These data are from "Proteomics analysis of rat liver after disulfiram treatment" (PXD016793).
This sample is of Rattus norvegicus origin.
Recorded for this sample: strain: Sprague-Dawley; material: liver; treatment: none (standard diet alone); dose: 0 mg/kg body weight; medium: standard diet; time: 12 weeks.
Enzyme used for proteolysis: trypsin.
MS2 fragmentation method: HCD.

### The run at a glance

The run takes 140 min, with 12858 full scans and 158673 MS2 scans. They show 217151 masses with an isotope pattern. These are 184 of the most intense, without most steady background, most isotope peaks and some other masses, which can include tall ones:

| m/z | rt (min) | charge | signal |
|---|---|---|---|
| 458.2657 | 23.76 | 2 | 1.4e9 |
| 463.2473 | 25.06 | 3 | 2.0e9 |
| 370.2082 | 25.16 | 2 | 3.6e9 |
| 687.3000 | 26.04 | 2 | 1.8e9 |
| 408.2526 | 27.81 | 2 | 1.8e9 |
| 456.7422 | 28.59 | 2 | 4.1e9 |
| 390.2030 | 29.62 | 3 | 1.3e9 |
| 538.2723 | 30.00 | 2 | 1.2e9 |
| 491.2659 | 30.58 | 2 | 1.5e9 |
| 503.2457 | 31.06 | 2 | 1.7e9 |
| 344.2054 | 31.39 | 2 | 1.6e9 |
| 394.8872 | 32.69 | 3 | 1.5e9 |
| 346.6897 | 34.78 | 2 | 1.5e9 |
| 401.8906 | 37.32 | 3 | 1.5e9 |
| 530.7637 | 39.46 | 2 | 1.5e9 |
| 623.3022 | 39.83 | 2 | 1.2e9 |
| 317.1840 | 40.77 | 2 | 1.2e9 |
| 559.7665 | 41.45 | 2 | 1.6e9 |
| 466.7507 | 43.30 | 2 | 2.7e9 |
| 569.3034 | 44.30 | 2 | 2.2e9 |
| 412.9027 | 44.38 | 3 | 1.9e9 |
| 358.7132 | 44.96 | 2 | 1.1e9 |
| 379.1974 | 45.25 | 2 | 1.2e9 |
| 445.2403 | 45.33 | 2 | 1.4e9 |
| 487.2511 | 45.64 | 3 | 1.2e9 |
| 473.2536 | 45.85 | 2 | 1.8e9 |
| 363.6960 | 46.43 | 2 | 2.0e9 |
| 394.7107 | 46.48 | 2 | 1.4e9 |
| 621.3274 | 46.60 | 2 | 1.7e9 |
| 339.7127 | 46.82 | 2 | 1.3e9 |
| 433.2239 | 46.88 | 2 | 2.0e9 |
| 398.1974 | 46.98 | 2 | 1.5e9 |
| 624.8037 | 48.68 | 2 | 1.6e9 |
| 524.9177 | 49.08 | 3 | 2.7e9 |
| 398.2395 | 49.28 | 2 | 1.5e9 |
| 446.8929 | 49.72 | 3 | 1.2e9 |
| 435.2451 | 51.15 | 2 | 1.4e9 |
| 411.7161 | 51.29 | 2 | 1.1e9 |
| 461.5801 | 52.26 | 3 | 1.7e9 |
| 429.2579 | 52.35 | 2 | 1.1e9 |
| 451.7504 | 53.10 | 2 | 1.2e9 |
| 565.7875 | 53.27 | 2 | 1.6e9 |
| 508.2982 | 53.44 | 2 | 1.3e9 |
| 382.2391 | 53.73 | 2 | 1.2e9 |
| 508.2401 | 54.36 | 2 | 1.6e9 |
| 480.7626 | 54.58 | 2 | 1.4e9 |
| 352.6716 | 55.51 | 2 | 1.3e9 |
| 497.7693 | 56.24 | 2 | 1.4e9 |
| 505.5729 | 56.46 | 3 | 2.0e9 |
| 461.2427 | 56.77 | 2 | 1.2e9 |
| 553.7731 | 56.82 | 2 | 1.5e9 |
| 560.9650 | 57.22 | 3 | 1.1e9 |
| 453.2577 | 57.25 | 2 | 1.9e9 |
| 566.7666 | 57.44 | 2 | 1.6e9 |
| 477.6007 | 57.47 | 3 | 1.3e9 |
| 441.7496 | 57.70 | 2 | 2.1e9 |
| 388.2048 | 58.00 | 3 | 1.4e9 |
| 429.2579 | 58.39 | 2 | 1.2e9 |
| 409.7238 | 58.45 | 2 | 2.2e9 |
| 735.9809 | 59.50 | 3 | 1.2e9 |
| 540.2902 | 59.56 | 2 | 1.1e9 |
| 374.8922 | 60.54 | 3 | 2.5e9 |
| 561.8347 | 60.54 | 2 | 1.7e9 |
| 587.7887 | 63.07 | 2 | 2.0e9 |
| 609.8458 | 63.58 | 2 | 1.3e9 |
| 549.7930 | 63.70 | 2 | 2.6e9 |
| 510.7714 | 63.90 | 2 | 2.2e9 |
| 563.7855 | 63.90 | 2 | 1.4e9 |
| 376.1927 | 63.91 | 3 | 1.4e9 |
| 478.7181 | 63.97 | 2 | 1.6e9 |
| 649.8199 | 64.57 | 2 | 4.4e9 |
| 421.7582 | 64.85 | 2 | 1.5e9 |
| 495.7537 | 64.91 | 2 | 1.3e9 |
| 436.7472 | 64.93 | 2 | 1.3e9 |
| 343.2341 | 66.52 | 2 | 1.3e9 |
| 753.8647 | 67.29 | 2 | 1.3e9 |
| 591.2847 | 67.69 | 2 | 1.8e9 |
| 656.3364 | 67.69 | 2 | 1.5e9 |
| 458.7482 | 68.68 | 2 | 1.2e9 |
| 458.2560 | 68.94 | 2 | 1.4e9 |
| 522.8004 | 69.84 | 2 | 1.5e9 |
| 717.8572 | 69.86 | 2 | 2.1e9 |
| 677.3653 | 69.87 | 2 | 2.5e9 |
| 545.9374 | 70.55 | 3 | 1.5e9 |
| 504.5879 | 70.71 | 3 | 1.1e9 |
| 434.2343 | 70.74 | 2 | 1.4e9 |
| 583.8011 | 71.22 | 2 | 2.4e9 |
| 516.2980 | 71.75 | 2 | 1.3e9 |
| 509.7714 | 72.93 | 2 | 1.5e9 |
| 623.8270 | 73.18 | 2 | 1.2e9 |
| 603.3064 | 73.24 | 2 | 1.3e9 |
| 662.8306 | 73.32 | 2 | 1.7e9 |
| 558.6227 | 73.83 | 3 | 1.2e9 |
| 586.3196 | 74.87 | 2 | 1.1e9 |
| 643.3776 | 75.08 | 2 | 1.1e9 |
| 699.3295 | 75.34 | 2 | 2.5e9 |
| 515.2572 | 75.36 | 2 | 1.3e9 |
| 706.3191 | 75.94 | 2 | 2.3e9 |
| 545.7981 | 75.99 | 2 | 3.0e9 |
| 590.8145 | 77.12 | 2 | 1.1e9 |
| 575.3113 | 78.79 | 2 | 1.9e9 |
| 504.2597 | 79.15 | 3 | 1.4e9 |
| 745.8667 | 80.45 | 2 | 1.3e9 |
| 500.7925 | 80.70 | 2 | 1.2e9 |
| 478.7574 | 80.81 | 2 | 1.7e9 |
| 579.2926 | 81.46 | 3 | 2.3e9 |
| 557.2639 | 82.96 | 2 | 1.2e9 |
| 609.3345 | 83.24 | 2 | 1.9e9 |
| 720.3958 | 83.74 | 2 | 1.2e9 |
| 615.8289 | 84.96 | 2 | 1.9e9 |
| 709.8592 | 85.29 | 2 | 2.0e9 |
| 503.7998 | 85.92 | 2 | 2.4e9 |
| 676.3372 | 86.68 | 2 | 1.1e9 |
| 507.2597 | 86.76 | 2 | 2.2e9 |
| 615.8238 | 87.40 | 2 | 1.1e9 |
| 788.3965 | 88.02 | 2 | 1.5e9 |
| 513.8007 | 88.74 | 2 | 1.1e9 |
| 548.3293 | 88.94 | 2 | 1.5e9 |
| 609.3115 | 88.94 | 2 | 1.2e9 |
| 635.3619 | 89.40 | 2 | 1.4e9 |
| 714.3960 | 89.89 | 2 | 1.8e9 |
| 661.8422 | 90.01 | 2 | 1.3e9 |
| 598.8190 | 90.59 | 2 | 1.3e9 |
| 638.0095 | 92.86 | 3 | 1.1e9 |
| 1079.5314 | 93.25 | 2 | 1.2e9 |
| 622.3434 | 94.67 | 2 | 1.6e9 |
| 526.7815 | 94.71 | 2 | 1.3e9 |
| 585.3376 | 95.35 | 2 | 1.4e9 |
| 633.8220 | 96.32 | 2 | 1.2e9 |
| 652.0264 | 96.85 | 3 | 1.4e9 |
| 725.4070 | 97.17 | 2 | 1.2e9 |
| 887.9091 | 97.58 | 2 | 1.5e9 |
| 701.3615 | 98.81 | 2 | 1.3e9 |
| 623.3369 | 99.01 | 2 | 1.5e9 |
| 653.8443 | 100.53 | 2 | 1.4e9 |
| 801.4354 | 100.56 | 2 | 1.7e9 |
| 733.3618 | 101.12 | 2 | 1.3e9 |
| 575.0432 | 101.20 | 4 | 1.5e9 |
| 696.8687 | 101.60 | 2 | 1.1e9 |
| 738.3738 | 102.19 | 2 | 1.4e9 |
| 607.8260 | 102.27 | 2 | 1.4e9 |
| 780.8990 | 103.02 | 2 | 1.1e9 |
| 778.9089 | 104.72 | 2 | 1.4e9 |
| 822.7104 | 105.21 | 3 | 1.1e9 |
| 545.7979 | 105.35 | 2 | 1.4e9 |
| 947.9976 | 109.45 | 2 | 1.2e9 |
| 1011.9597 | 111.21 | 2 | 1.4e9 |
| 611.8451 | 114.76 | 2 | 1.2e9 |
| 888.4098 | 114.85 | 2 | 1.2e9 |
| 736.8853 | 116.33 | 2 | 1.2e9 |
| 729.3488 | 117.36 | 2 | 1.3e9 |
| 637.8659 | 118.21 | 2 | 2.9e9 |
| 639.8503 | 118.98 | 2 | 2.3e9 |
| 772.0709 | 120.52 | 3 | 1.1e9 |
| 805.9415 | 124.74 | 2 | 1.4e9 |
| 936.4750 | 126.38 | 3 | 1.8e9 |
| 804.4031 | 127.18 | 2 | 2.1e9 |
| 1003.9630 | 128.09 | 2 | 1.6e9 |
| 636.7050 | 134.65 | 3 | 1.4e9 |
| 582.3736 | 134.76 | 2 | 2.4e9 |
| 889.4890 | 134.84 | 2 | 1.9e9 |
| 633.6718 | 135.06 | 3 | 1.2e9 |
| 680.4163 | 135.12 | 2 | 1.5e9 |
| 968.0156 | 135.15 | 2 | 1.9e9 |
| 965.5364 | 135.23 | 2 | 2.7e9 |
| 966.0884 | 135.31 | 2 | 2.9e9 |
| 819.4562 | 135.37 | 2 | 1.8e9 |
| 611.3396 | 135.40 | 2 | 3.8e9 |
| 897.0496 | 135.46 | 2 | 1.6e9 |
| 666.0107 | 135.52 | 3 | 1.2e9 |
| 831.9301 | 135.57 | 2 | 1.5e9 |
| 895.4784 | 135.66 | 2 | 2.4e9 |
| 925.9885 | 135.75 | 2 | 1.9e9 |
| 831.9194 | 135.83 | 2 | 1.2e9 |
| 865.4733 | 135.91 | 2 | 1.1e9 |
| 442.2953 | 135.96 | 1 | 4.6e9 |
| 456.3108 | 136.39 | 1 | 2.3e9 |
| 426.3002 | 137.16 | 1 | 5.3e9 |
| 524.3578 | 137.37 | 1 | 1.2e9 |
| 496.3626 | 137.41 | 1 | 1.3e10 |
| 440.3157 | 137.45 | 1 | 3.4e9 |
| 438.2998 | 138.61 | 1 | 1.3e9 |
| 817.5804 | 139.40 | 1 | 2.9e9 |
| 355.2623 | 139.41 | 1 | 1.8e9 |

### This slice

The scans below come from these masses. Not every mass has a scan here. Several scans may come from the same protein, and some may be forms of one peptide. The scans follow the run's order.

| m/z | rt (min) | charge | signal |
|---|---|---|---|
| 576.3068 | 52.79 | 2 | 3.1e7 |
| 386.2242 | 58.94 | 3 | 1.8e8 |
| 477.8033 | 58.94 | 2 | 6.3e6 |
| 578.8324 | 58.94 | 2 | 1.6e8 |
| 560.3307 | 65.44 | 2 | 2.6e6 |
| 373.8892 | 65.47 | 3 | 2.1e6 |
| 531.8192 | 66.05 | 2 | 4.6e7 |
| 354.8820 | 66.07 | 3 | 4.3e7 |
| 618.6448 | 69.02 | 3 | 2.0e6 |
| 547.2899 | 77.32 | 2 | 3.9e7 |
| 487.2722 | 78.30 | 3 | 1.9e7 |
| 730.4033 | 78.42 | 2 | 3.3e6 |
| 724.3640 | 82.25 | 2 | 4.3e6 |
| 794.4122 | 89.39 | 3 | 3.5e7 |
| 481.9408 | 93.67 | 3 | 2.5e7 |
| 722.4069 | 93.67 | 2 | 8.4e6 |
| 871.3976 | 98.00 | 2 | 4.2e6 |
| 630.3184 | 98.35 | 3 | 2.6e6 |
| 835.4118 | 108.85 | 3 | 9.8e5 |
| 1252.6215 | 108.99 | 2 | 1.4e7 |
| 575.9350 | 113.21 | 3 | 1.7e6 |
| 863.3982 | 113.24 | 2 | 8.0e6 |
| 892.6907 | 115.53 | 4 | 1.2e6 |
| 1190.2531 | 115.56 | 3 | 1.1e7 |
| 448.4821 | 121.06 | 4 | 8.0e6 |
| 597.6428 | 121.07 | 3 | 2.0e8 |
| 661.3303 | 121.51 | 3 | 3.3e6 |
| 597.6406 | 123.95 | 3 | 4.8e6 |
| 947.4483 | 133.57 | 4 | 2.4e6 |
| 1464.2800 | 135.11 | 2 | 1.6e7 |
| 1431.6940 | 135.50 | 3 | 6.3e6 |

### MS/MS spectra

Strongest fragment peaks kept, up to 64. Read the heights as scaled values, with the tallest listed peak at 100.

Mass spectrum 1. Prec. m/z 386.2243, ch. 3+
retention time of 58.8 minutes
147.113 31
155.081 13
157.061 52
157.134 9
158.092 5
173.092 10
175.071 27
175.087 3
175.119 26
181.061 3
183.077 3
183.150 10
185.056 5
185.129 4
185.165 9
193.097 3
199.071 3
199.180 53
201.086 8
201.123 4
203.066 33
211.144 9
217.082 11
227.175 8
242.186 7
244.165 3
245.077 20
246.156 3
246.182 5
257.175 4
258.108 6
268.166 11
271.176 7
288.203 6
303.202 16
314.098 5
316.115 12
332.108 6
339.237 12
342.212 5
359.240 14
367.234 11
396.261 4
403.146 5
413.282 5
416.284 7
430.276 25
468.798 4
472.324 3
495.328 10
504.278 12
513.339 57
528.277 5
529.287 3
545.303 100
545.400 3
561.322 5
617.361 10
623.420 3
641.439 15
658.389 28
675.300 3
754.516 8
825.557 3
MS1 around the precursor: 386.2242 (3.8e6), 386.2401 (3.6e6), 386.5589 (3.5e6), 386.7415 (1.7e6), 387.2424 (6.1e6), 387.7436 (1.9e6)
Candidate: SDEALKPLGVK
Confidence: 99%
Other candidates: none in contention
Source protein: Fatty acid synthase (Fasn, P12785)
Fragment assignments: y1 = 147.113; a2 = 175.071; b2-H2O = 185.056; b2 = 203.066; y2 = 246.182; y5 2+ = 257.175; internal-PLG = 268.166; y3 = 303.202; b3-H2O = 314.098; internal-DEA = 316.115; b3 = 332.108; internal-LKP = 339.237; internal-PLGV = 367.234; internal-KPLG = 396.261; b4 = 403.146; y8 2+ = 413.282; y4 = 416.284; y9-H2O 2+ = 468.798; y5 = 513.339; y6 = 641.439; y7 = 754.516; y8 = 825.557

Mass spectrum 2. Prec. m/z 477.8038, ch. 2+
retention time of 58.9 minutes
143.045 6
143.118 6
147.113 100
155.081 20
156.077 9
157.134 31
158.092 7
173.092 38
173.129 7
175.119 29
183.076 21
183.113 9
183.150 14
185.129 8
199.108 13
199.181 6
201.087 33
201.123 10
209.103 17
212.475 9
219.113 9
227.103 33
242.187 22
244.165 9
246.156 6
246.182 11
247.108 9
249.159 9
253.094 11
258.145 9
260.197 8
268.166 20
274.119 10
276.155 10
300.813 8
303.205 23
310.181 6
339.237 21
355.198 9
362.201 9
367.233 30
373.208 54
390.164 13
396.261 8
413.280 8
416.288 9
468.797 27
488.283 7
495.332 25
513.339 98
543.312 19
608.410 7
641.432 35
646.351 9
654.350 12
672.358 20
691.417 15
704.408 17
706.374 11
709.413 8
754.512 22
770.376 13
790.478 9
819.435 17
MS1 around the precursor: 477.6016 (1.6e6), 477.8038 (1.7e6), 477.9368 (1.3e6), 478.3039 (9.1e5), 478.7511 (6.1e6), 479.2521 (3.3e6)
Compared with scan 1, the neutral mass is about 202.06 Da lighter. The two peak together, so the shorter may have broken off the longer in the ion source. Shared peaks include scan 1's y1, y2, y3, y4, y5, y6, y7 and y8 2+. Moved by the same mass: scan 1's b4 to 201.087 (b2 here).
Candidate: EALKPLGVK
Confidence: 99%
Other candidates: none in contention
Source protein: Fatty acid synthase (Fasn, P12785)
Fragment assignments: y1 = 147.113; internal-AL-CO = 157.134; a2 = 173.092; b2-H2O = 183.076; internal-AL = 185.129; b2 = 201.087; internal-LK = 242.187; y2 = 246.182; internal-PLG = 268.166; y3 = 303.205; internal-LKP = 339.237; internal-PLGV = 367.233; internal-KPLG = 396.261; y8 2+ = 413.280; y4 = 416.288; parent-H2O 2+ = 468.797; y5 = 513.339; y6 = 641.432; b7-H2O = 691.417; b7 = 709.413; y7 = 754.512; b8-H2O = 790.478

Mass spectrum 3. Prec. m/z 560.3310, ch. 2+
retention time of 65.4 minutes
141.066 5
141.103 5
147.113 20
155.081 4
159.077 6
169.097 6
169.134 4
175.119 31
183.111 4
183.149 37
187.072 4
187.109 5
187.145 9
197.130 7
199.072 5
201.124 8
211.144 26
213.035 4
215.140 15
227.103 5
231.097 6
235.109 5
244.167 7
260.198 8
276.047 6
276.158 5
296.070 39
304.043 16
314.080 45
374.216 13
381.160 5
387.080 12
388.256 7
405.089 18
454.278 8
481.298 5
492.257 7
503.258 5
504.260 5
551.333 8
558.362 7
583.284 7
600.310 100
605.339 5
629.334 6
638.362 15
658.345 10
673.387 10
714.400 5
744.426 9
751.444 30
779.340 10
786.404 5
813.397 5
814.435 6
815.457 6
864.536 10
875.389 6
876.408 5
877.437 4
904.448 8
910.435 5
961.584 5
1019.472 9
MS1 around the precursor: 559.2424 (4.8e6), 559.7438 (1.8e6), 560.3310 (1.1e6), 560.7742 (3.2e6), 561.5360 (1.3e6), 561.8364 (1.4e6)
Candidate: GTPLISPH[+57.0215]IK
Confidence: 90%
Other candidates: none in contention
Source protein: Fatty acid synthase (Fasn, P12785)
Fragment assignments: b2-H2O = 141.066; y1 = 147.113; b2 = 159.077; y2 = 260.198; y3 = 454.278; y8 2+ = 481.298; y4 = 551.333; y5 = 638.362; y6 = 751.444; y7 = 864.536; y8 = 961.584

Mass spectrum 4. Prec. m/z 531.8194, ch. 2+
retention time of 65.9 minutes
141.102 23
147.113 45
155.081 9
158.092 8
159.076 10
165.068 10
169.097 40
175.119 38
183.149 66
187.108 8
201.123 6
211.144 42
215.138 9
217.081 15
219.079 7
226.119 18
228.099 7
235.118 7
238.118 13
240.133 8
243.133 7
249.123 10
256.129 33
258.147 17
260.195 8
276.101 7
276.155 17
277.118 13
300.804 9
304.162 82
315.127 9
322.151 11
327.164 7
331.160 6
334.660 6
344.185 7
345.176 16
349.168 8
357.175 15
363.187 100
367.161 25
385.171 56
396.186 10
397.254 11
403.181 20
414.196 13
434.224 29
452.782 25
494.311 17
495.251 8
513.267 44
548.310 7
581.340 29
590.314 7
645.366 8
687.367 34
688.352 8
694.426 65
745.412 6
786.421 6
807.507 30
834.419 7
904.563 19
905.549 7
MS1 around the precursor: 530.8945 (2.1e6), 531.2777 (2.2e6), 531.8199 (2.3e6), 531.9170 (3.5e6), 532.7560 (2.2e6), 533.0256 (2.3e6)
Relative to scan 3, this peptide measures about 57.02 Da lighter. Recurring here: that scan's b2, y1 and y2. Shifted by that mass: that scan's y3 to 397.254, y4 to 494.311, y5 to 581.340, y6 to 694.426, y7 to 807.507.
Candidate: GTPLISPHIK
Confidence: 99%
Other candidates: none in contention
Source protein: Fatty acid synthase (Fasn, P12785)
Fragment assignments: y1 = 147.113; b2 = 159.076; b3-H2O = 238.118; b3 = 256.129; y2 = 260.195; internal-SPH = 322.151; y3 = 397.254; y8 2+ = 452.782; y4 = 494.311; y5 = 581.340; internal-PLISPH = 645.366; y6 = 694.426; y7 = 807.507; y8 = 904.563

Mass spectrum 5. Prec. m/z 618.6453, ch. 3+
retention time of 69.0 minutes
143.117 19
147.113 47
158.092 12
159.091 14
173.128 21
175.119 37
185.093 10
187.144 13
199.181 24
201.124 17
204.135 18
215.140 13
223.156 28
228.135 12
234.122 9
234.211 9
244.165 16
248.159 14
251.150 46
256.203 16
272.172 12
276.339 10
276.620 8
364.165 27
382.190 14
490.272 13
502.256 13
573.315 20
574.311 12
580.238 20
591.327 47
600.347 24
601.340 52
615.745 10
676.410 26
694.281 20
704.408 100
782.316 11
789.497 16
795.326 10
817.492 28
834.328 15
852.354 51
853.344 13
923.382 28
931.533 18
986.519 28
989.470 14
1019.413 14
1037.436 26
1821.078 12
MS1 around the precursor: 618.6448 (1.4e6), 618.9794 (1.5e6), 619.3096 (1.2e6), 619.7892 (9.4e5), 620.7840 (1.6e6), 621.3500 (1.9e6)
Candidate: RVYATILNAGTNTDGC[+57.0215]K
Confidence: 99%
Other candidates: none in contention
Source protein: Fatty acid synthase (Fasn, P12785)
Fragment assignments: y1 = 147.113; internal-TI-CO = 187.144; internal-TI = 215.140; internal-LN = 228.135; y3 = 364.165; b4 = 490.272; b5-H2O = 573.315; y5 = 580.238; b5 = 591.327; a6 = 676.410; y6 = 694.281; b6 = 704.408; a7 = 789.497; y7 = 795.326; b7 = 817.492; y8-H2O = 834.328; y8 = 852.354; y9 = 923.382; b8 = 931.533; y10-H2O = 1019.413; y10 = 1037.436

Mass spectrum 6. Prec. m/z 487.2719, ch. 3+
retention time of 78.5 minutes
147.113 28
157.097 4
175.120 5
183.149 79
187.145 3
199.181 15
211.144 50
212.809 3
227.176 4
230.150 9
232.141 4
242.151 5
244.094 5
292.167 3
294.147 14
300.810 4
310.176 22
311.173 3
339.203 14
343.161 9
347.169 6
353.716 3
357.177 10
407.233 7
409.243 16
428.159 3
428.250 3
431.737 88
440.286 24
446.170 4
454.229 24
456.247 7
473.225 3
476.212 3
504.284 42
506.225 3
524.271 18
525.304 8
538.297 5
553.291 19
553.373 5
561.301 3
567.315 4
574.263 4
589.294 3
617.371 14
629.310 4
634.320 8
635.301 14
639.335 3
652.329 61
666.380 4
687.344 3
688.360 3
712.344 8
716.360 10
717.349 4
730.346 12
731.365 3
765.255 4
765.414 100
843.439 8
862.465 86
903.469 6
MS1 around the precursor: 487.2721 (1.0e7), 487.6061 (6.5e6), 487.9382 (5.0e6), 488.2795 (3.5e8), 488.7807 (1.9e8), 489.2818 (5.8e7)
Candidate: GVKPSC[+57.0215]TIIPLM[+15.9949]K
Confidence: 90%
Other candidates: none in contention
Source protein: Fatty acid synthase (Fasn, P12785)
Fragment assignments: y1 = 147.113; b2 = 157.097; y2-CH4SO = 230.150; y2 = 294.147; y3 = 407.233; y4-CH4SO = 440.286; y4 = 504.284; y5-CH4SO = 553.373; y5 = 617.371; b6 = 629.310; b7-H2O = 712.344; b7 = 730.346; b8 = 843.439

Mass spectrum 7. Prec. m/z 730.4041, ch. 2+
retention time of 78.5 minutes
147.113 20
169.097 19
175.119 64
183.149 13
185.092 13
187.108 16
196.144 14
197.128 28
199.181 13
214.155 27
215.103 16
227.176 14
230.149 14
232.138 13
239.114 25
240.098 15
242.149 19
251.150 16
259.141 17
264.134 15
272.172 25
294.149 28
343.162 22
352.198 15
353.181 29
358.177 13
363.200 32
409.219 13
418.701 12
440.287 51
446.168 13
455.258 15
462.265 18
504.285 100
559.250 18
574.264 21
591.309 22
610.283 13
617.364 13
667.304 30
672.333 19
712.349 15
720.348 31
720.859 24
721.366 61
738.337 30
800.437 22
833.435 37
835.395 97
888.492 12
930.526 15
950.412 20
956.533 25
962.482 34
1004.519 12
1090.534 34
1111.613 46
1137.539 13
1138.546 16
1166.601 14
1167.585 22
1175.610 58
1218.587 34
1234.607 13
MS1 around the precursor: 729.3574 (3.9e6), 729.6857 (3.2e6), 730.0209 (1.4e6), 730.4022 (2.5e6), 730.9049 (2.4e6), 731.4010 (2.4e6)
Same neutral mass as scan 6, at another charge and at about the same time. The peaks in common include that scan's y1, y2, y4 and y5.
Candidate: GVKPSC[+57.0215]TIIPLM[+15.9949]K
Confidence: 90%
Other candidates: none in contention
Source protein: Fatty acid synthase (Fasn, P12785)
Fragment assignments: y1 = 147.113; y2-CH4SO = 230.149; y2 = 294.149; y4-CH4SO = 440.287; y4 = 504.285; y5 = 617.364; b7-H2O = 712.349; b9 = 956.533; y10-CH4SO = 1111.613; y10 = 1175.610
Further peaks fit a co-eluting peptide: VDQVLHTQTDVDPAEEYAR/3 at m/z 729.35, with y1 = 175.119; b2 = 215.103; b3 = 343.162; y3 = 409.219; y5 = 667.304; y6 = 738.337; y7 = 835.395

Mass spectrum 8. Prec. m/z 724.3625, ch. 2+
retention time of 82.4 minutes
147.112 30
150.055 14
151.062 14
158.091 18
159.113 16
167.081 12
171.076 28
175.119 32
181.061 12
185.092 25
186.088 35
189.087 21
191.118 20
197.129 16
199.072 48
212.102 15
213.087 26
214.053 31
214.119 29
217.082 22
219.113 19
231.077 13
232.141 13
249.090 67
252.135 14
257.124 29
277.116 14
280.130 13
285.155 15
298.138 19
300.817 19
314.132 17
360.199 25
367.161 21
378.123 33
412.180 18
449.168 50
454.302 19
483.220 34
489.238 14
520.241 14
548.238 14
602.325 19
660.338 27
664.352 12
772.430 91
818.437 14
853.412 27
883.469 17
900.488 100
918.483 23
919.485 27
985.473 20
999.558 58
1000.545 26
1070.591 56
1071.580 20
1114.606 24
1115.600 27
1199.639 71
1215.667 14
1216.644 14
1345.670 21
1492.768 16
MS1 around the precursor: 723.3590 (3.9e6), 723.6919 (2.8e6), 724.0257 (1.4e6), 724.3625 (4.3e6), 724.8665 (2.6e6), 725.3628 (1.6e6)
Candidate: TM[+15.9949]EAVQGLLEQGR
Confidence: 99%
Other candidates: none in contention
Source protein: Fatty acid synthase (Fasn, P12785)
Fragment assignments: y1-NH3 = 158.091; y1 = 175.119; b2-CH4SO = 185.092; b2-H2O = 231.077; y2 = 232.141; b2 = 249.090; internal-VQG = 285.155; b3-CH4SO = 314.132; y3 = 360.199; b4 = 449.168; y4 = 489.238; a5 = 520.241; b5 = 548.238; y5 = 602.325; y7 = 772.430; y8-NH3 = 883.469; y8 = 900.488; y9 = 999.558; y10 = 1070.591; y11 = 1199.639

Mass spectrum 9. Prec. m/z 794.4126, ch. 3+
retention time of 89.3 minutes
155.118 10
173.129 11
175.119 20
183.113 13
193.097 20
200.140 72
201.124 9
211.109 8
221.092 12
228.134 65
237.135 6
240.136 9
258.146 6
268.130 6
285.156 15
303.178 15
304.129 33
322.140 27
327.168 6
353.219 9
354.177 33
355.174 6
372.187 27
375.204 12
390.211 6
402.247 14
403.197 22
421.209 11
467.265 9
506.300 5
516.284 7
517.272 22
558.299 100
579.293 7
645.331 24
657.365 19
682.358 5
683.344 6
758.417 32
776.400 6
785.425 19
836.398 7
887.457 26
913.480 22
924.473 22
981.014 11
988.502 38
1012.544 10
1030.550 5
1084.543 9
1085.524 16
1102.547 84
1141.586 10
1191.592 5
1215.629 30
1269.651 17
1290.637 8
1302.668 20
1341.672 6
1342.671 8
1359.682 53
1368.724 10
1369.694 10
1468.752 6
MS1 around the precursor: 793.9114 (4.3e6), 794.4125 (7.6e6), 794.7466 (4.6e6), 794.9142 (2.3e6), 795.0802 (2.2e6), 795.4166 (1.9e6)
Candidate: GYTVLGVEGHVQEVQQVPASQR
Confidence: 99%
Other candidates: none in contention
Source protein: Fatty acid synthase (Fasn, P12785)
Fragment assignments: y1 = 175.119; a2 = 193.097; b2 = 221.092; y2 = 303.178; b3-H2O = 304.129; b3 = 322.140; y3 = 390.211; b4-H2O = 403.197; b4 = 421.209; b5-H2O = 516.284; y5 = 558.299; y6 = 657.365; y7 = 785.425; y16-NH3 2+ = 887.457; y8 = 913.480; y17 2+ = 924.473; y18 2+ = 981.014; y9 = 1012.544; y19 2+ = 1030.550; y10 = 1141.586; y11 = 1269.651; y12 = 1368.724; b14 = 1468.752

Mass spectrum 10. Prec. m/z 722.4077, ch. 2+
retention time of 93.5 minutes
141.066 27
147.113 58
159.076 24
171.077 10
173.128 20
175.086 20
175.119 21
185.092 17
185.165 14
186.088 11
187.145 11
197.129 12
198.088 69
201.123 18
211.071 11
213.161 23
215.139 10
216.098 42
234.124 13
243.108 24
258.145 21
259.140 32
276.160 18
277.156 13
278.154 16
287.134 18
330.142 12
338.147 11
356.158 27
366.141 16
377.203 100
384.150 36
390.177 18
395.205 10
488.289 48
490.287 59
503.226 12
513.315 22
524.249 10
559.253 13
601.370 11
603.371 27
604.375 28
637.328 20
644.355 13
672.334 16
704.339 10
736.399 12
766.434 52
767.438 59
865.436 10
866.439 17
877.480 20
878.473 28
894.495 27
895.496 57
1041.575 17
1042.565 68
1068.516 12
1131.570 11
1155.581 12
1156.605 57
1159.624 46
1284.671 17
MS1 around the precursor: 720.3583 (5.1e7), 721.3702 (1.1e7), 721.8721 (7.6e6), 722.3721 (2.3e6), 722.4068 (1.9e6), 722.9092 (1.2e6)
Against scan 7, this peptide measures about 15.99 Da lighter. Shared peaks include that scan's y1. Shifted by that mass: scan 7's y2 to 278.154, y4 to 488.289, y5 to 601.370, y10 to 1159.624.
Candidate: GVKPSC[+57.0215]TIIPLMK
Confidence: 90%
Other candidates: none in contention
Source protein: Fatty acid synthase (Fasn, P12785)
Fragment assignments: y1 = 147.113; y2 = 278.154; y4 = 488.289; y5 = 601.370; y11 2+ = 644.355; y10 = 1159.624

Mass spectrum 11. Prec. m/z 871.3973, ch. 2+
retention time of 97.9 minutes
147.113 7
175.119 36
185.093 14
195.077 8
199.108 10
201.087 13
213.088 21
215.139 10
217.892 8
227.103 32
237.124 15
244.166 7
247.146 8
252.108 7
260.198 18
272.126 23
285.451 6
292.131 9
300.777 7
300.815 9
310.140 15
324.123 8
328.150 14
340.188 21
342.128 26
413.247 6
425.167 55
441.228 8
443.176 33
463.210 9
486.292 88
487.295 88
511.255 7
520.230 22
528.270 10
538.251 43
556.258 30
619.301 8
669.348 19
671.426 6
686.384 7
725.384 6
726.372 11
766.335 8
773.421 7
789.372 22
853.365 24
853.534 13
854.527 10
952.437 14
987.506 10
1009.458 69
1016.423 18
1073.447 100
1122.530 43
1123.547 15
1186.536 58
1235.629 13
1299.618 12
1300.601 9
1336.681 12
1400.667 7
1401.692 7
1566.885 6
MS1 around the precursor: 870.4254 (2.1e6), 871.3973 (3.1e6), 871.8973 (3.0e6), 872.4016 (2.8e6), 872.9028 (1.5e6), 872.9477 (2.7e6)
Candidate: DPETLLGYSM[+15.9949]VGC[+57.0215]QR
Confidence: 99%
Other candidates: none in contention
Source protein: Fatty acid synthase (Fasn, P12785)
Fragment assignments: y1 = 175.119; a2 = 185.093; b2-H2O = 195.077; internal-PE-CO = 199.108; b2 = 213.088; internal-TL = 215.139; internal-PE = 227.103; internal-PET-H2O = 310.140; b3-H2O = 324.123; internal-PET = 328.150; b3 = 342.128; b4-H2O = 425.167; b4 = 443.176; y3 = 463.210; y4 = 520.230; a5 = 528.270; b5-H2O = 538.251; b5 = 556.258; y5 = 619.301; b6 = 669.348; b7 = 726.372; y6 = 766.335; y7-CH4SO = 789.372; y7 = 853.365; y8-CH4SO = 952.437; y9-CH4SO = 1009.458; y8 = 1016.423; y9 = 1073.447; y10-CH4SO = 1122.530; y10 = 1186.536; y11-CH4SO = 1235.629; y11 = 1299.618; y12 = 1400.667

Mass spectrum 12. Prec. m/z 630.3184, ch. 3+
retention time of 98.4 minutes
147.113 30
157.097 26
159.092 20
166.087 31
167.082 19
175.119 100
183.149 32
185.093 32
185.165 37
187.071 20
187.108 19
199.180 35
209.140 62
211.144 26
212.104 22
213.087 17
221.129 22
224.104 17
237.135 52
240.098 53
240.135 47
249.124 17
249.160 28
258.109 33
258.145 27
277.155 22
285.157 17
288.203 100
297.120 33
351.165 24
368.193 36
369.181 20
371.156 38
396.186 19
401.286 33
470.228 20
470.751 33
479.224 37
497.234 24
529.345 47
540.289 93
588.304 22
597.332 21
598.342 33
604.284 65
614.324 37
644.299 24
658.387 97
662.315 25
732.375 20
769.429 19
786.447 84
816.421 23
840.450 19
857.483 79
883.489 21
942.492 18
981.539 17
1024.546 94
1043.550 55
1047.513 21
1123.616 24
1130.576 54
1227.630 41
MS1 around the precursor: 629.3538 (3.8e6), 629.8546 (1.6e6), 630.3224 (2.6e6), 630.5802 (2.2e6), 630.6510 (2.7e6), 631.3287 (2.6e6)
Candidate: EQGVTFPSGEAQEQLIR
Confidence: 99%
Other candidates: none in contention
Source protein: Fatty acid synthase (Fasn, P12785)
Fragment assignments: internal-GV = 157.097; internal-PS-H2O = 167.082; y1 = 175.119; internal-PS = 185.093; internal-GE = 187.071; internal-TF-CO = 221.129; b2-H2O = 240.098; internal-GVT-H2O = 240.135; internal-TF = 249.124; b2 = 258.109; internal-GVT = 258.145; internal-QGV = 285.157; y2 = 288.203; b3-H2O = 297.120; internal-PSGE = 371.156; b4-H2O = 396.186; y3 = 401.286; b5-H2O = 497.234; y4 = 529.345; y11 2+ = 614.324; b6-H2O = 644.299; y5 = 658.387; b6 = 662.315; y6 = 786.447; y15 2+ = 816.421; y7-NH3 = 840.450; y7 = 857.483; y9 = 1043.550; y10 = 1130.576; y11 = 1227.630

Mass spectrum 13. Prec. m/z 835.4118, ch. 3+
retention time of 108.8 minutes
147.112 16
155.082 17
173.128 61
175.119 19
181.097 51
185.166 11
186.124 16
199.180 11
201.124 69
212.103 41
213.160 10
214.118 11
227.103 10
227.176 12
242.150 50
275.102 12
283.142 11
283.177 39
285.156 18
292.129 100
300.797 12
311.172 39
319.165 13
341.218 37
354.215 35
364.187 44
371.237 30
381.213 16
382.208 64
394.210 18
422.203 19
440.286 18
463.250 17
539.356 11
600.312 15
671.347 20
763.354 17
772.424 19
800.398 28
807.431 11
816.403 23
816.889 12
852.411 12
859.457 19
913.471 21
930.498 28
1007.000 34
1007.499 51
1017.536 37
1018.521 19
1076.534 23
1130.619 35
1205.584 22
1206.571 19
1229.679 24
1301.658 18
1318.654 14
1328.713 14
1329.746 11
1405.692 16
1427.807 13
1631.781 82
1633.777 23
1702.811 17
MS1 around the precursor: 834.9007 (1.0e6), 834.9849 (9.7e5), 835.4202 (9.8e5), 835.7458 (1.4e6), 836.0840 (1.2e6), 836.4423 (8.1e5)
Candidate: SLYQPGGVAPESLEYIEAHGTGTK
Confidence: 99%
Other candidates: none in contention
Source protein: Fatty acid synthase (Fasn, P12785)
Fragment assignments: y1 = 147.112; a2 = 173.128; b2 = 201.124; internal-PGG = 212.103; internal-GGV = 214.118; internal-QPG = 283.142; internal-GGVA = 285.156; internal-PGGV = 311.172; b3 = 364.187; internal-PGGVA = 382.208; y5 = 463.250; y6 = 600.312; y7 = 671.347; y8 = 800.398; y15 2+ = 816.403; y9 = 913.471; y20 2+ = 1007.000; y20 2+ isotope = 1007.499; y10 = 1076.534; y11 = 1205.584; y12 = 1318.654; y13 = 1405.692; y15 = 1631.781; y16 = 1702.811
Further peaks fit a co-eluting peptide: IQVVVLSASGASSVPVR/2 at m/z 834.99, with y1 = 175.119; b2 = 242.150; b3 = 341.218; y3 = 371.237; b4 = 440.286; b5 = 539.356; y9 = 859.457; y10 = 930.498; y11 = 1017.536; y12 = 1130.619; y13 = 1229.679

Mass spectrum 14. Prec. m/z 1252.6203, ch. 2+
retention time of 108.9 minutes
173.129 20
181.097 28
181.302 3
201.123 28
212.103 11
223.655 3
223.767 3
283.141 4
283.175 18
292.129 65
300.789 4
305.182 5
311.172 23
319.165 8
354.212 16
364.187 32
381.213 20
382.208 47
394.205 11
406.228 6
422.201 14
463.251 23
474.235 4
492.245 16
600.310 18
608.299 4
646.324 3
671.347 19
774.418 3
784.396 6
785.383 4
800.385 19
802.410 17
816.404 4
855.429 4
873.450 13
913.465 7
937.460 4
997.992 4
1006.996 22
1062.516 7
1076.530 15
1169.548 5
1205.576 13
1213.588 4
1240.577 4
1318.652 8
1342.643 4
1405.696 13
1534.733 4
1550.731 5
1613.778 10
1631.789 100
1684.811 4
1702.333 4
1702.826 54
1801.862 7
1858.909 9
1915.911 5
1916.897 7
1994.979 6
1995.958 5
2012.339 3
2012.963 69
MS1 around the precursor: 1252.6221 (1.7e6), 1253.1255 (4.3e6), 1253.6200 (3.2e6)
The same neutral mass as scan 13, at another charge and at about the same time. Shared peaks include that scan's y10, y11, y12, y13, y15, y15 2+, y16 and y20 2+.
Candidate: SLYQPGGVAPESLEYIEAHGTGTK
Confidence: 99%
Other candidates: none in contention
Source protein: Fatty acid synthase (Fasn, P12785)
Fragment assignments: a2 = 173.129; b2 = 201.123; internal-PGG = 212.103; internal-QPG = 283.141; internal-YQ = 292.129; y3 = 305.182; internal-PGGV = 311.172; b3 = 364.187; internal-PGGVA = 382.208; y4 = 406.228; y5 = 463.251; b4-H2O = 474.235; b4 = 492.245; y6 = 600.310; b6 = 646.324; y7 = 671.347; a8 = 774.418; b8-H2O = 784.396; b8-NH3 = 785.383; y8 = 800.385; b8 = 802.410; y15 2+ = 816.404; b9-H2O = 855.429; b9 = 873.450; y9 = 913.465; y20-H2O 2+ = 997.992; y20 2+ = 1006.996; y21-NH3 2+ = 1062.516; y10 = 1076.530; b12-NH3 = 1169.548; y11 = 1205.576; y12 = 1318.652; y13 = 1405.696; y14 = 1534.733; y15-H2O = 1613.778; y15 = 1631.789; y16-H2O = 1684.811; y16 = 1702.826; y18 = 1858.909; y19 = 1915.911; y20-H2O = 1994.979; y20-NH3 = 1995.958; y20 = 2012.963

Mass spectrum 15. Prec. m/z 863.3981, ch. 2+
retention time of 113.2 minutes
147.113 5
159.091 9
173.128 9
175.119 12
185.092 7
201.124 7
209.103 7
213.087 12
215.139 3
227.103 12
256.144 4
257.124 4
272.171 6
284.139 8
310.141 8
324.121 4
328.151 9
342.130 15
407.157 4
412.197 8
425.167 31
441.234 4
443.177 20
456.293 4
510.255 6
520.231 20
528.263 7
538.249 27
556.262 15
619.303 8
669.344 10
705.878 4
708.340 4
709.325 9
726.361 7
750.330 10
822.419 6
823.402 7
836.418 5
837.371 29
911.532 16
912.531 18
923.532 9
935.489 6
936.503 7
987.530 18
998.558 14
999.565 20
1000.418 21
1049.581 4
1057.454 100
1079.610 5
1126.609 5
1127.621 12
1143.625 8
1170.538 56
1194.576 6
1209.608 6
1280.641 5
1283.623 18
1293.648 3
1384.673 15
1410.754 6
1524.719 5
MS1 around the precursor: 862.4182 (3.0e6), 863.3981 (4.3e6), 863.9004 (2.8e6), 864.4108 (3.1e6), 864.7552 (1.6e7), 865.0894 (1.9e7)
Against scan 11, the neutral mass is about 16.00 Da lighter. The peaks in common include scan 11's b3, b4, b5, b6, b7, y1, y4 and y5. Moved by the same mass: that scan's y7 to 837.371, y9 to 1057.454, y10 to 1170.538, y11 to 1283.623, y12 to 1384.673.
Candidate: DPETLLGYSMVGC[+57.0215]QR
Confidence: 99%
Other candidates: none in contention
Source protein: Fatty acid synthase (Fasn, P12785)
Fragment assignments: y1 = 175.119; a2 = 185.092; b2 = 213.087; internal-TL = 215.139; internal-PE = 227.103; internal-PET-H2O = 310.141; b3-H2O = 324.121; internal-PET = 328.151; b3 = 342.130; b4-H2O = 425.167; internal-PETL = 441.234; b4 = 443.177; y4 = 520.231; a5 = 528.263; b5-H2O = 538.249; b5 = 556.262; y5 = 619.303; b6 = 669.344; b7 = 726.361; y7 = 837.371; y9 = 1057.454; y10 = 1170.538; y11 = 1283.623; y12 = 1384.673

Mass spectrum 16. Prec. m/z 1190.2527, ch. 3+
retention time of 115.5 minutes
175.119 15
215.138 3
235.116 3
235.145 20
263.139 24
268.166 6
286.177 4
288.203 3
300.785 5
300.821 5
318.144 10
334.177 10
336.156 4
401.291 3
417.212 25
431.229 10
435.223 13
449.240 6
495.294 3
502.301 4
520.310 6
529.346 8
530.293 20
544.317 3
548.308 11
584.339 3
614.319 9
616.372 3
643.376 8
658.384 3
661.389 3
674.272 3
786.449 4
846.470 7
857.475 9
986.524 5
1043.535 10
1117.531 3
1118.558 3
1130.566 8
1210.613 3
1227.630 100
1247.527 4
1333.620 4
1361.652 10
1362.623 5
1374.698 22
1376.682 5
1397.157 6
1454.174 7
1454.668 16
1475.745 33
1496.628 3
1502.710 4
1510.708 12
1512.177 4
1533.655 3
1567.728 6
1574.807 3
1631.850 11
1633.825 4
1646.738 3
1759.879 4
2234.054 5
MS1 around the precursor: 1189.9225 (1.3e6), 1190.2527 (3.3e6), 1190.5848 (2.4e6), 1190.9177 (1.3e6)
Candidate: VYATILNAGTNTDGC[+57.0215]KEQGVTFPSGEAQEQLIR with an M+1 precursor
Confidence: 99%
Other candidates: none in contention
Source protein: Fatty acid synthase (Fasn, P12785)
Fragment assignments: y1 = 175.119; internal-TI = 215.138; a2 = 235.145; b2 = 263.139; internal-ATI-H2O = 268.166; internal-ATI = 286.177; y2 = 288.203; internal-YAT-H2O = 318.144; b3 = 334.177; internal-YAT = 336.156; y3 = 401.291; b4-H2O = 417.212; b4 = 435.223; internal-YATI = 449.240; a5 = 520.310; y4 = 529.346; b5-H2O = 530.293; b5 = 548.308; y11 2+ = 614.319; b6-H2O = 643.376; y5 = 658.384; b6 = 661.389; y6 = 786.449; b8 = 846.470; y7 = 857.475; y8 = 986.524; y9 = 1043.535; y20 2+ = 1117.531; y10 = 1130.566; y11-NH3 = 1210.613; y11 = 1227.630; y25 2+ = 1361.652; y12 = 1374.698; y26 2+ = 1397.157; y27 2+ = 1454.174; y27 2+ isotope = 1454.668; y13 = 1475.745; y28 2+ = 1510.708; y14 = 1574.807; y15 = 1631.850; y16 = 1759.879; y20 = 2234.054

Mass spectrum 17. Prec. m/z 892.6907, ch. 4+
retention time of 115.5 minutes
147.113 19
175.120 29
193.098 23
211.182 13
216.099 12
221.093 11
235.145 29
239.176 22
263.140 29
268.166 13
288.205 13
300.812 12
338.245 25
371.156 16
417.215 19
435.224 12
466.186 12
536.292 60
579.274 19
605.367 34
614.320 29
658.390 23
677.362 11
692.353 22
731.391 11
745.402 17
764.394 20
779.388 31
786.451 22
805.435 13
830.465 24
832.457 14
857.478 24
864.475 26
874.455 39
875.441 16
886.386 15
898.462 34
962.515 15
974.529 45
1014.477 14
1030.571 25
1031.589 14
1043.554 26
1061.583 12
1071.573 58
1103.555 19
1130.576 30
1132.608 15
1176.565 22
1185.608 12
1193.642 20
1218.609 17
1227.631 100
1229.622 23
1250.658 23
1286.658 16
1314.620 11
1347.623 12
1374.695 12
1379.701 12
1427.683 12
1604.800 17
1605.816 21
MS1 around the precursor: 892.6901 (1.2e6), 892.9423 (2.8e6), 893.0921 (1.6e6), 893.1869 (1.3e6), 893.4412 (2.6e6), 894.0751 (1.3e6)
Relative to scan 12, the neutral mass is about 1678.80 Da heavier. The peaks in common include scan 12's y2, y5, y6, y7, y9, y10, y11 and y11 2+.
Candidate: VYATILNAGTNTDGC[+57.0215]KEQGVTFPSGEAQEQLIR
Confidence: 90%
Other candidates: none in contention
Source protein: Fatty acid synthase (Fasn, P12785)
Fragment assignments: y1 = 175.120; a2 = 235.145; b2 = 263.140; y2 = 288.205; internal-PSGE = 371.156; b4-H2O = 417.215; b4 = 435.224; y11 2+ = 614.320; y5 = 658.390; y14-NH3 2+ = 779.388; y6 = 786.451; y7 = 857.478; y9 = 1043.554; y10 = 1130.576; y11 = 1227.631; b26-NH3 2+ = 1347.623; y12 = 1374.695

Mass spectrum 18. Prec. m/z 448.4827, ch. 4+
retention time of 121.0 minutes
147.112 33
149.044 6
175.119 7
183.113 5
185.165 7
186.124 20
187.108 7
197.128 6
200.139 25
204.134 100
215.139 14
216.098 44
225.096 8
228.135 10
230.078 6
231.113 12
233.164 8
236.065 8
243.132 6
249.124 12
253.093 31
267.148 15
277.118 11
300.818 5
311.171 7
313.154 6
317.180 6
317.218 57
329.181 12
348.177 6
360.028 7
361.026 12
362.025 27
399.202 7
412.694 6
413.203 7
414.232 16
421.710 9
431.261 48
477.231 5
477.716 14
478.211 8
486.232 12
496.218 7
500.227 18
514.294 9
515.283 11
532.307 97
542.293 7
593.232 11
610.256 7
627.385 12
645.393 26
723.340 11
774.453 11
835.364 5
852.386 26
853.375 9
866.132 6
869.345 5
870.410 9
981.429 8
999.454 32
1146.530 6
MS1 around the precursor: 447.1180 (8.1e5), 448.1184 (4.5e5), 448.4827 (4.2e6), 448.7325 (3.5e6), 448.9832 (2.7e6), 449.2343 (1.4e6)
Candidate: DHKDNLEFFLTNLGK
Confidence: 99%
Other candidates: none in contention
Source protein: Fatty acid synthase (Fasn, P12785)
Fragment assignments: y1 = 147.112; y2-H2O = 186.124; y2-NH3 = 187.108; internal-LT-H2O = 197.128; internal-NL-CO = 200.139; y2 = 204.134; internal-LT = 215.139; internal-TN = 216.098; a2 = 225.096; internal-NL = 228.135; internal-DN = 230.078; internal-LE = 243.132; internal-EF-CO = 249.124; b2 = 253.093; internal-EF = 277.118; internal-LTN-H2O = 311.171; y3 = 317.218; internal-LTN = 329.181; y4-NH3 = 414.232; y4 = 431.261; b4-H2O = 478.211; b4 = 496.218; b8 2+ = 500.227; y5-H2O = 514.294; y5-NH3 = 515.283; y5 = 532.307; b5-NH3 = 593.232; b5 = 610.256; y6-H2O = 627.385; y6 = 645.393; b6 = 723.340; y7-H2O = 774.453; b7-NH3 = 835.364; b7 = 852.386; b8 = 999.454; b9 = 1146.530

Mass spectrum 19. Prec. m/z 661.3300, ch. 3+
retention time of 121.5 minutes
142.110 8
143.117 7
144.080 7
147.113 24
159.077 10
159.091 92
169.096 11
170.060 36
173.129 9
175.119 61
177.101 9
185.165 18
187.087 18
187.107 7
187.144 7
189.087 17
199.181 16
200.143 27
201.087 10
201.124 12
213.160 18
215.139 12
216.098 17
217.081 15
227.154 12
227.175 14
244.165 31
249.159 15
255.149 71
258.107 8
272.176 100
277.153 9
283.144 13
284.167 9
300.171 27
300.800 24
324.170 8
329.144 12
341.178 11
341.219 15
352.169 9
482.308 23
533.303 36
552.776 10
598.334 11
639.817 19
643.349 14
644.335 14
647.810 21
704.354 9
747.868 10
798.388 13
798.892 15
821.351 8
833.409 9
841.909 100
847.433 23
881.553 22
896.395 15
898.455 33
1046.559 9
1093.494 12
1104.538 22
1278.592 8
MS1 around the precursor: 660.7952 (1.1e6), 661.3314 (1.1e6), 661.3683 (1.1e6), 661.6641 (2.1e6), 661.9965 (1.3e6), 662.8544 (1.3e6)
Candidate: WLSTSIPEAQWQSSLAR, carrying a sodium ion in place of a proton (+21.982 Da) at an undetermined site
Confidence: 90%
Other candidates: none in contention
Source protein: Fatty acid synthase (Fasn, P12785)
Fragment assignments: imm. W = 159.091; internal-LS-CO = 173.129; y1 = 175.119; internal-ST = 189.087; internal-LS = 201.124; internal-QS = 216.098; a2 = 272.176; b2 = 300.171; y5 = 533.303; y6-H2O = 643.349; y6-NH3 = 644.335; y11 2+ = 647.810; y12 2+ = 704.354; y13 2+ = 747.868; y14 2+ = 798.388; y14 2+ isotope = 798.892; y15 2+ = 841.909; y7 = 847.433; y16 2+ = 898.455

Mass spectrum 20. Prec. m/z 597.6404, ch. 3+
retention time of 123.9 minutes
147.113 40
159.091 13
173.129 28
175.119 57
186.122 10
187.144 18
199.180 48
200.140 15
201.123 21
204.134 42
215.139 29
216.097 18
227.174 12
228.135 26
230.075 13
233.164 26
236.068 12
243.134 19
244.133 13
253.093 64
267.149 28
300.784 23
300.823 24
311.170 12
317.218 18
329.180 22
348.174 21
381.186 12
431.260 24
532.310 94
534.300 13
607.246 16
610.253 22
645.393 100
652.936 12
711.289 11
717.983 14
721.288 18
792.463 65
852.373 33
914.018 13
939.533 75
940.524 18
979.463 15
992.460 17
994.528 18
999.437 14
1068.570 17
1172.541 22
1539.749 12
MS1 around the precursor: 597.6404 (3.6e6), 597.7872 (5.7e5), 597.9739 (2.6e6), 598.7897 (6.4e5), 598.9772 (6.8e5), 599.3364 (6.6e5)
The same neutral mass as scan 18, at another charge, but 3 min later. Shared peaks include that scan's b7, b8, y1, y2, y3, y4, y5 and y6.
Candidate: DHKDNLEFFLTNLGK
Confidence: 99%
Other candidates: none in contention
Source protein: Fatty acid synthase (Fasn, P12785)
Fragment assignments: y1 = 147.113; y2-H2O = 186.122; internal-LT-CO = 187.144; internal-NL-CO = 200.140; y2 = 204.134; internal-LT = 215.139; internal-TN = 216.097; internal-NL = 228.135; internal-DN = 230.075; internal-LE = 243.134; b2 = 253.093; internal-LTN-H2O = 311.170; y3 = 317.218; internal-LTN = 329.180; b3 = 381.186; y4 = 431.260; y5 = 532.310; b5 = 610.253; y6 = 645.393; y7 = 792.463; b7 = 852.373; y8 = 939.533; b8 = 999.437; y9 = 1068.570

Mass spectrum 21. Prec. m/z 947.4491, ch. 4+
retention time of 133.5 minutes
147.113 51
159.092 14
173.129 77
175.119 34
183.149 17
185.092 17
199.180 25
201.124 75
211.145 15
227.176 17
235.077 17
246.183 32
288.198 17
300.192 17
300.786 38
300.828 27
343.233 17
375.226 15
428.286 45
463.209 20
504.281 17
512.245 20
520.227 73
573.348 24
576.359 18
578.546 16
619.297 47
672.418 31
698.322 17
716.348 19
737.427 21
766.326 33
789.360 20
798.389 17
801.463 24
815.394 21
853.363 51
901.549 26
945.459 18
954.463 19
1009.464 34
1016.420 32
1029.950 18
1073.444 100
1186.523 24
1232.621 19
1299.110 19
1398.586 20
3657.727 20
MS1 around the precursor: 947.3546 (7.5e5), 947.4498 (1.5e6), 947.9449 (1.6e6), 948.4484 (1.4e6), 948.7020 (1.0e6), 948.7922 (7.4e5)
Against scan 11, the neutral mass is about 2044.99 Da heavier. Recurring here: that scan's y3, y4, y5, y6, y7, y8, y9 and y10.
Candidate: GTNTGVWVGVSGSEASEALSRDPETLLGYSM[+15.9949]VGC[+57.0215]QR
Confidence: 90%
Other candidates: none in contention
Source protein: Fatty acid synthase (Fasn, P12785)
Fragment assignments: imm. W = 159.092; y1 = 175.119; y3 = 463.209; b6-H2O = 512.245; y4 = 520.227; y5 = 619.297; b7-H2O = 698.322; b7 = 716.348; y6 = 766.326; y7-CH4SO = 789.360; b8-NH3 = 798.389; b8 = 815.394; y7 = 853.363; b10-NH3 = 954.463; y8 = 1016.420; y9 = 1073.444; y10 = 1186.523

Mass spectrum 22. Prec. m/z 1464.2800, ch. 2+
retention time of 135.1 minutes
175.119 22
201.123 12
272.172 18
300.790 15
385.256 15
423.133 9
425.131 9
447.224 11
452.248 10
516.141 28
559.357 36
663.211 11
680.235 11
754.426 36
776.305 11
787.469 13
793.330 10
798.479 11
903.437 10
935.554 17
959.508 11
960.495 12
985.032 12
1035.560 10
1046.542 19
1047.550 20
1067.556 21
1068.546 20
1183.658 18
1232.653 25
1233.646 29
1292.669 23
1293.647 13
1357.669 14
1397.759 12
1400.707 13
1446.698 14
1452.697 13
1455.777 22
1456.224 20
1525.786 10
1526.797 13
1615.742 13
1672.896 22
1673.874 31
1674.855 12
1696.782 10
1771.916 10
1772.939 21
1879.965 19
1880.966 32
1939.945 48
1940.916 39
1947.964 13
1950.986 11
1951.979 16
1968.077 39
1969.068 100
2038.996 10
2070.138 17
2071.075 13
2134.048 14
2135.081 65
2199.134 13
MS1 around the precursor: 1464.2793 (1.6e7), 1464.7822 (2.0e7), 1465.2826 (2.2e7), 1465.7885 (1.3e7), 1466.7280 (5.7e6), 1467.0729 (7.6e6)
Candidate: SLSLSLEETPVVFENVTFHQATILPR
Confidence: 90%
Other candidates: none in contention
Source protein: Fatty acid synthase (Fasn, P12785)
Fragment assignments: y1 = 175.119; b2 = 201.123; y2 = 272.172; y3 = 385.256; y7 = 798.479; y8 = 935.554; b9 = 960.495; y10 = 1183.658; parent-NH3 2+ = 1455.777; y13 = 1525.786; y13 isotope = 1526.797; y14 = 1672.896; y15 = 1771.916; y17 = 1968.077

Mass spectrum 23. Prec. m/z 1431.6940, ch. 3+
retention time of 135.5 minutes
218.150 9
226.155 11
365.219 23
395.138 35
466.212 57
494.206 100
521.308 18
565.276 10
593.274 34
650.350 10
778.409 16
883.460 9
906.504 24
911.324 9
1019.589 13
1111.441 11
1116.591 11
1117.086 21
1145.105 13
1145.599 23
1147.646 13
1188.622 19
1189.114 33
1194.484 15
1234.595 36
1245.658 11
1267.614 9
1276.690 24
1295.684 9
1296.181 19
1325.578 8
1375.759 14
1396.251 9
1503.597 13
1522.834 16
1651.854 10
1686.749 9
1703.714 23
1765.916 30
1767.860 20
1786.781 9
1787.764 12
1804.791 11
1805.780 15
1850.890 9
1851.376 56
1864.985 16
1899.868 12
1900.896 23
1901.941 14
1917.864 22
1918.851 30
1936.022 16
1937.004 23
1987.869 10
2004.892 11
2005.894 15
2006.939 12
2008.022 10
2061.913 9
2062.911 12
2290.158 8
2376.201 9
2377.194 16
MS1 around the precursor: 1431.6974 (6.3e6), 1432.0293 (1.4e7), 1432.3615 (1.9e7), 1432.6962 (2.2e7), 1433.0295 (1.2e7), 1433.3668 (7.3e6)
Candidate: C[+39.9949]PPGVVPAC[+57.0215]HNSEDTVTISGPQAAVNEFVEQLKQEGVFAK
Confidence: 70%
Other candidates: other [30%]
Source protein: Fatty acid synthase (Fasn, P12785), if the peptide is right
Fragment assignments: y2 = 218.150; y3 = 365.219; b4 = 395.138; a5 = 466.212; b5 = 494.206; y5 = 521.308; b6 = 593.274; y6 = 650.350; y7 = 778.409; y15 2+ = 883.460; y8 = 906.504; y9 = 1019.589; y20 2+ = 1116.591; y20 2+ isotope = 1117.086; y21 2+ = 1145.105; y21 2+ isotope = 1145.599; y10 = 1147.646; y22 2+ = 1188.622; y22 2+ isotope = 1189.114; y11 = 1276.690; y24 2+ = 1295.684; y24 2+ isotope = 1296.181; y12 = 1375.759; b14 = 1503.597; y13 = 1522.834; y14 = 1651.854; b16 = 1703.714; y15 = 1765.916; y34 2+ = 1850.890; y16 = 1864.985; b18 = 1917.864; y17 = 1936.022; b19-NH3 = 1987.869; b19 = 2004.892; b19 isotope = 2005.894; b20 = 2061.913; b20 isotope = 2062.911; y22 = 2376.201; y22 isotope = 2377.194

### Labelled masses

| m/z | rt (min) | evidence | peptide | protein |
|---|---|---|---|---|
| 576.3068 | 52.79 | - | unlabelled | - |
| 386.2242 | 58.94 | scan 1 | SDEALKPLGVK | Fasn |
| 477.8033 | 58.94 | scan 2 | EALKPLGVK | Fasn |
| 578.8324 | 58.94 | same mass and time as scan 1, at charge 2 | SDEALKPLGVK | Fasn |
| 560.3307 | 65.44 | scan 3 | GTPLISPH[+57.0215]IK | Fasn |
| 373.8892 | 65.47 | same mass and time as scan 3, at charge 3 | GTPLISPH[+57.0215]IK | Fasn |
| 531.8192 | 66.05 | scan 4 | GTPLISPHIK | Fasn |
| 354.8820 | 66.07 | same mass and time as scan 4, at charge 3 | GTPLISPHIK | Fasn |
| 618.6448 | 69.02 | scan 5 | RVYATILNAGTNTDGC[+57.0215]K | Fasn |
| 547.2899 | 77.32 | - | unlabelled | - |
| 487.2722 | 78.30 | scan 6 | GVKPSC[+57.0215]TIIPLM[+15.9949]K | Fasn |
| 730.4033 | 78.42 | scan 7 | GVKPSC[+57.0215]TIIPLM[+15.9949]K | Fasn |
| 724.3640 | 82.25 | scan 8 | TM[+15.9949]EAVQGLLEQGR | Fasn |
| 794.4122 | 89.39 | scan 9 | GYTVLGVEGHVQEVQQVPASQR | Fasn |
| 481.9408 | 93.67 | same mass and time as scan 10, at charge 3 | GVKPSC[+57.0215]TIIPLMK | Fasn |
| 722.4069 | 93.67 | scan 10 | GVKPSC[+57.0215]TIIPLMK | Fasn |
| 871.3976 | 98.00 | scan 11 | DPETLLGYSM[+15.9949]VGC[+57.0215]QR | Fasn |
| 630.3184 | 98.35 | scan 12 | EQGVTFPSGEAQEQLIR | Fasn |
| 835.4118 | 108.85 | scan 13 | SLYQPGGVAPESLEYIEAHGTGTK | Fasn |
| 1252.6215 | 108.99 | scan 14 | SLYQPGGVAPESLEYIEAHGTGTK | Fasn |
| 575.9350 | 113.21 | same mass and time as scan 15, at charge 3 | DPETLLGYSMVGC[+57.0215]QR | Fasn |
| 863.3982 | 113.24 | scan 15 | DPETLLGYSMVGC[+57.0215]QR | Fasn |
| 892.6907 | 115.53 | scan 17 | VYATILNAGTNTDGC[+57.0215]KEQGVTFPSGEAQEQLIR | Fasn |
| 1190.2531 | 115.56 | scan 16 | VYATILNAGTNTDGC[+57.0215]KEQGVTFPSGEAQEQLIR with an M+1 precursor | Fasn |
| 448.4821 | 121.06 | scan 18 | DHKDNLEFFLTNLGK | Fasn |
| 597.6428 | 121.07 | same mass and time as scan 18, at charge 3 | DHKDNLEFFLTNLGK | Fasn |
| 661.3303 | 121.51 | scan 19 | WLSTSIPEAQWQSSLAR plus a sodium ion in place of a proton (+21.982 Da), site not determined | Fasn |
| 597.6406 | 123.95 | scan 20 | DHKDNLEFFLTNLGK | Fasn |
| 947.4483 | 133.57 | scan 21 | GTNTGVWVGVSGSEASEALSRDPETLLGYSM[+15.9949]VGC[+57.0215]QR | Fasn |
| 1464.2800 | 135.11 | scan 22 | SLSLSLEETPVVFENVTFHQATILPR | Fasn |
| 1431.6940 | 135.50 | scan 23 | C[+39.9949]PPGVVPAC[+57.0215]HNSEDTVTISGPQAAVNEFVEQLKQEGVFAK (uncertain) | Fasn, if the peptide is right |

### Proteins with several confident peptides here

- Scans 1, 2, 3, 4, 5, 6, 7, 8, 9, 10, 11, 12, 13, 14, 15, 16, 17, 18, 19, 20, 21 and 22: 15 peptides of Fatty acid synthase (Fasn, P12785). These scans cover residues 102-137, 241-298, 430-442, 469-490, 523-533, 712-728, 774-786, 788-802, 826-835 and 902-927 of its 2505 residues. Scan 23 may belong here too.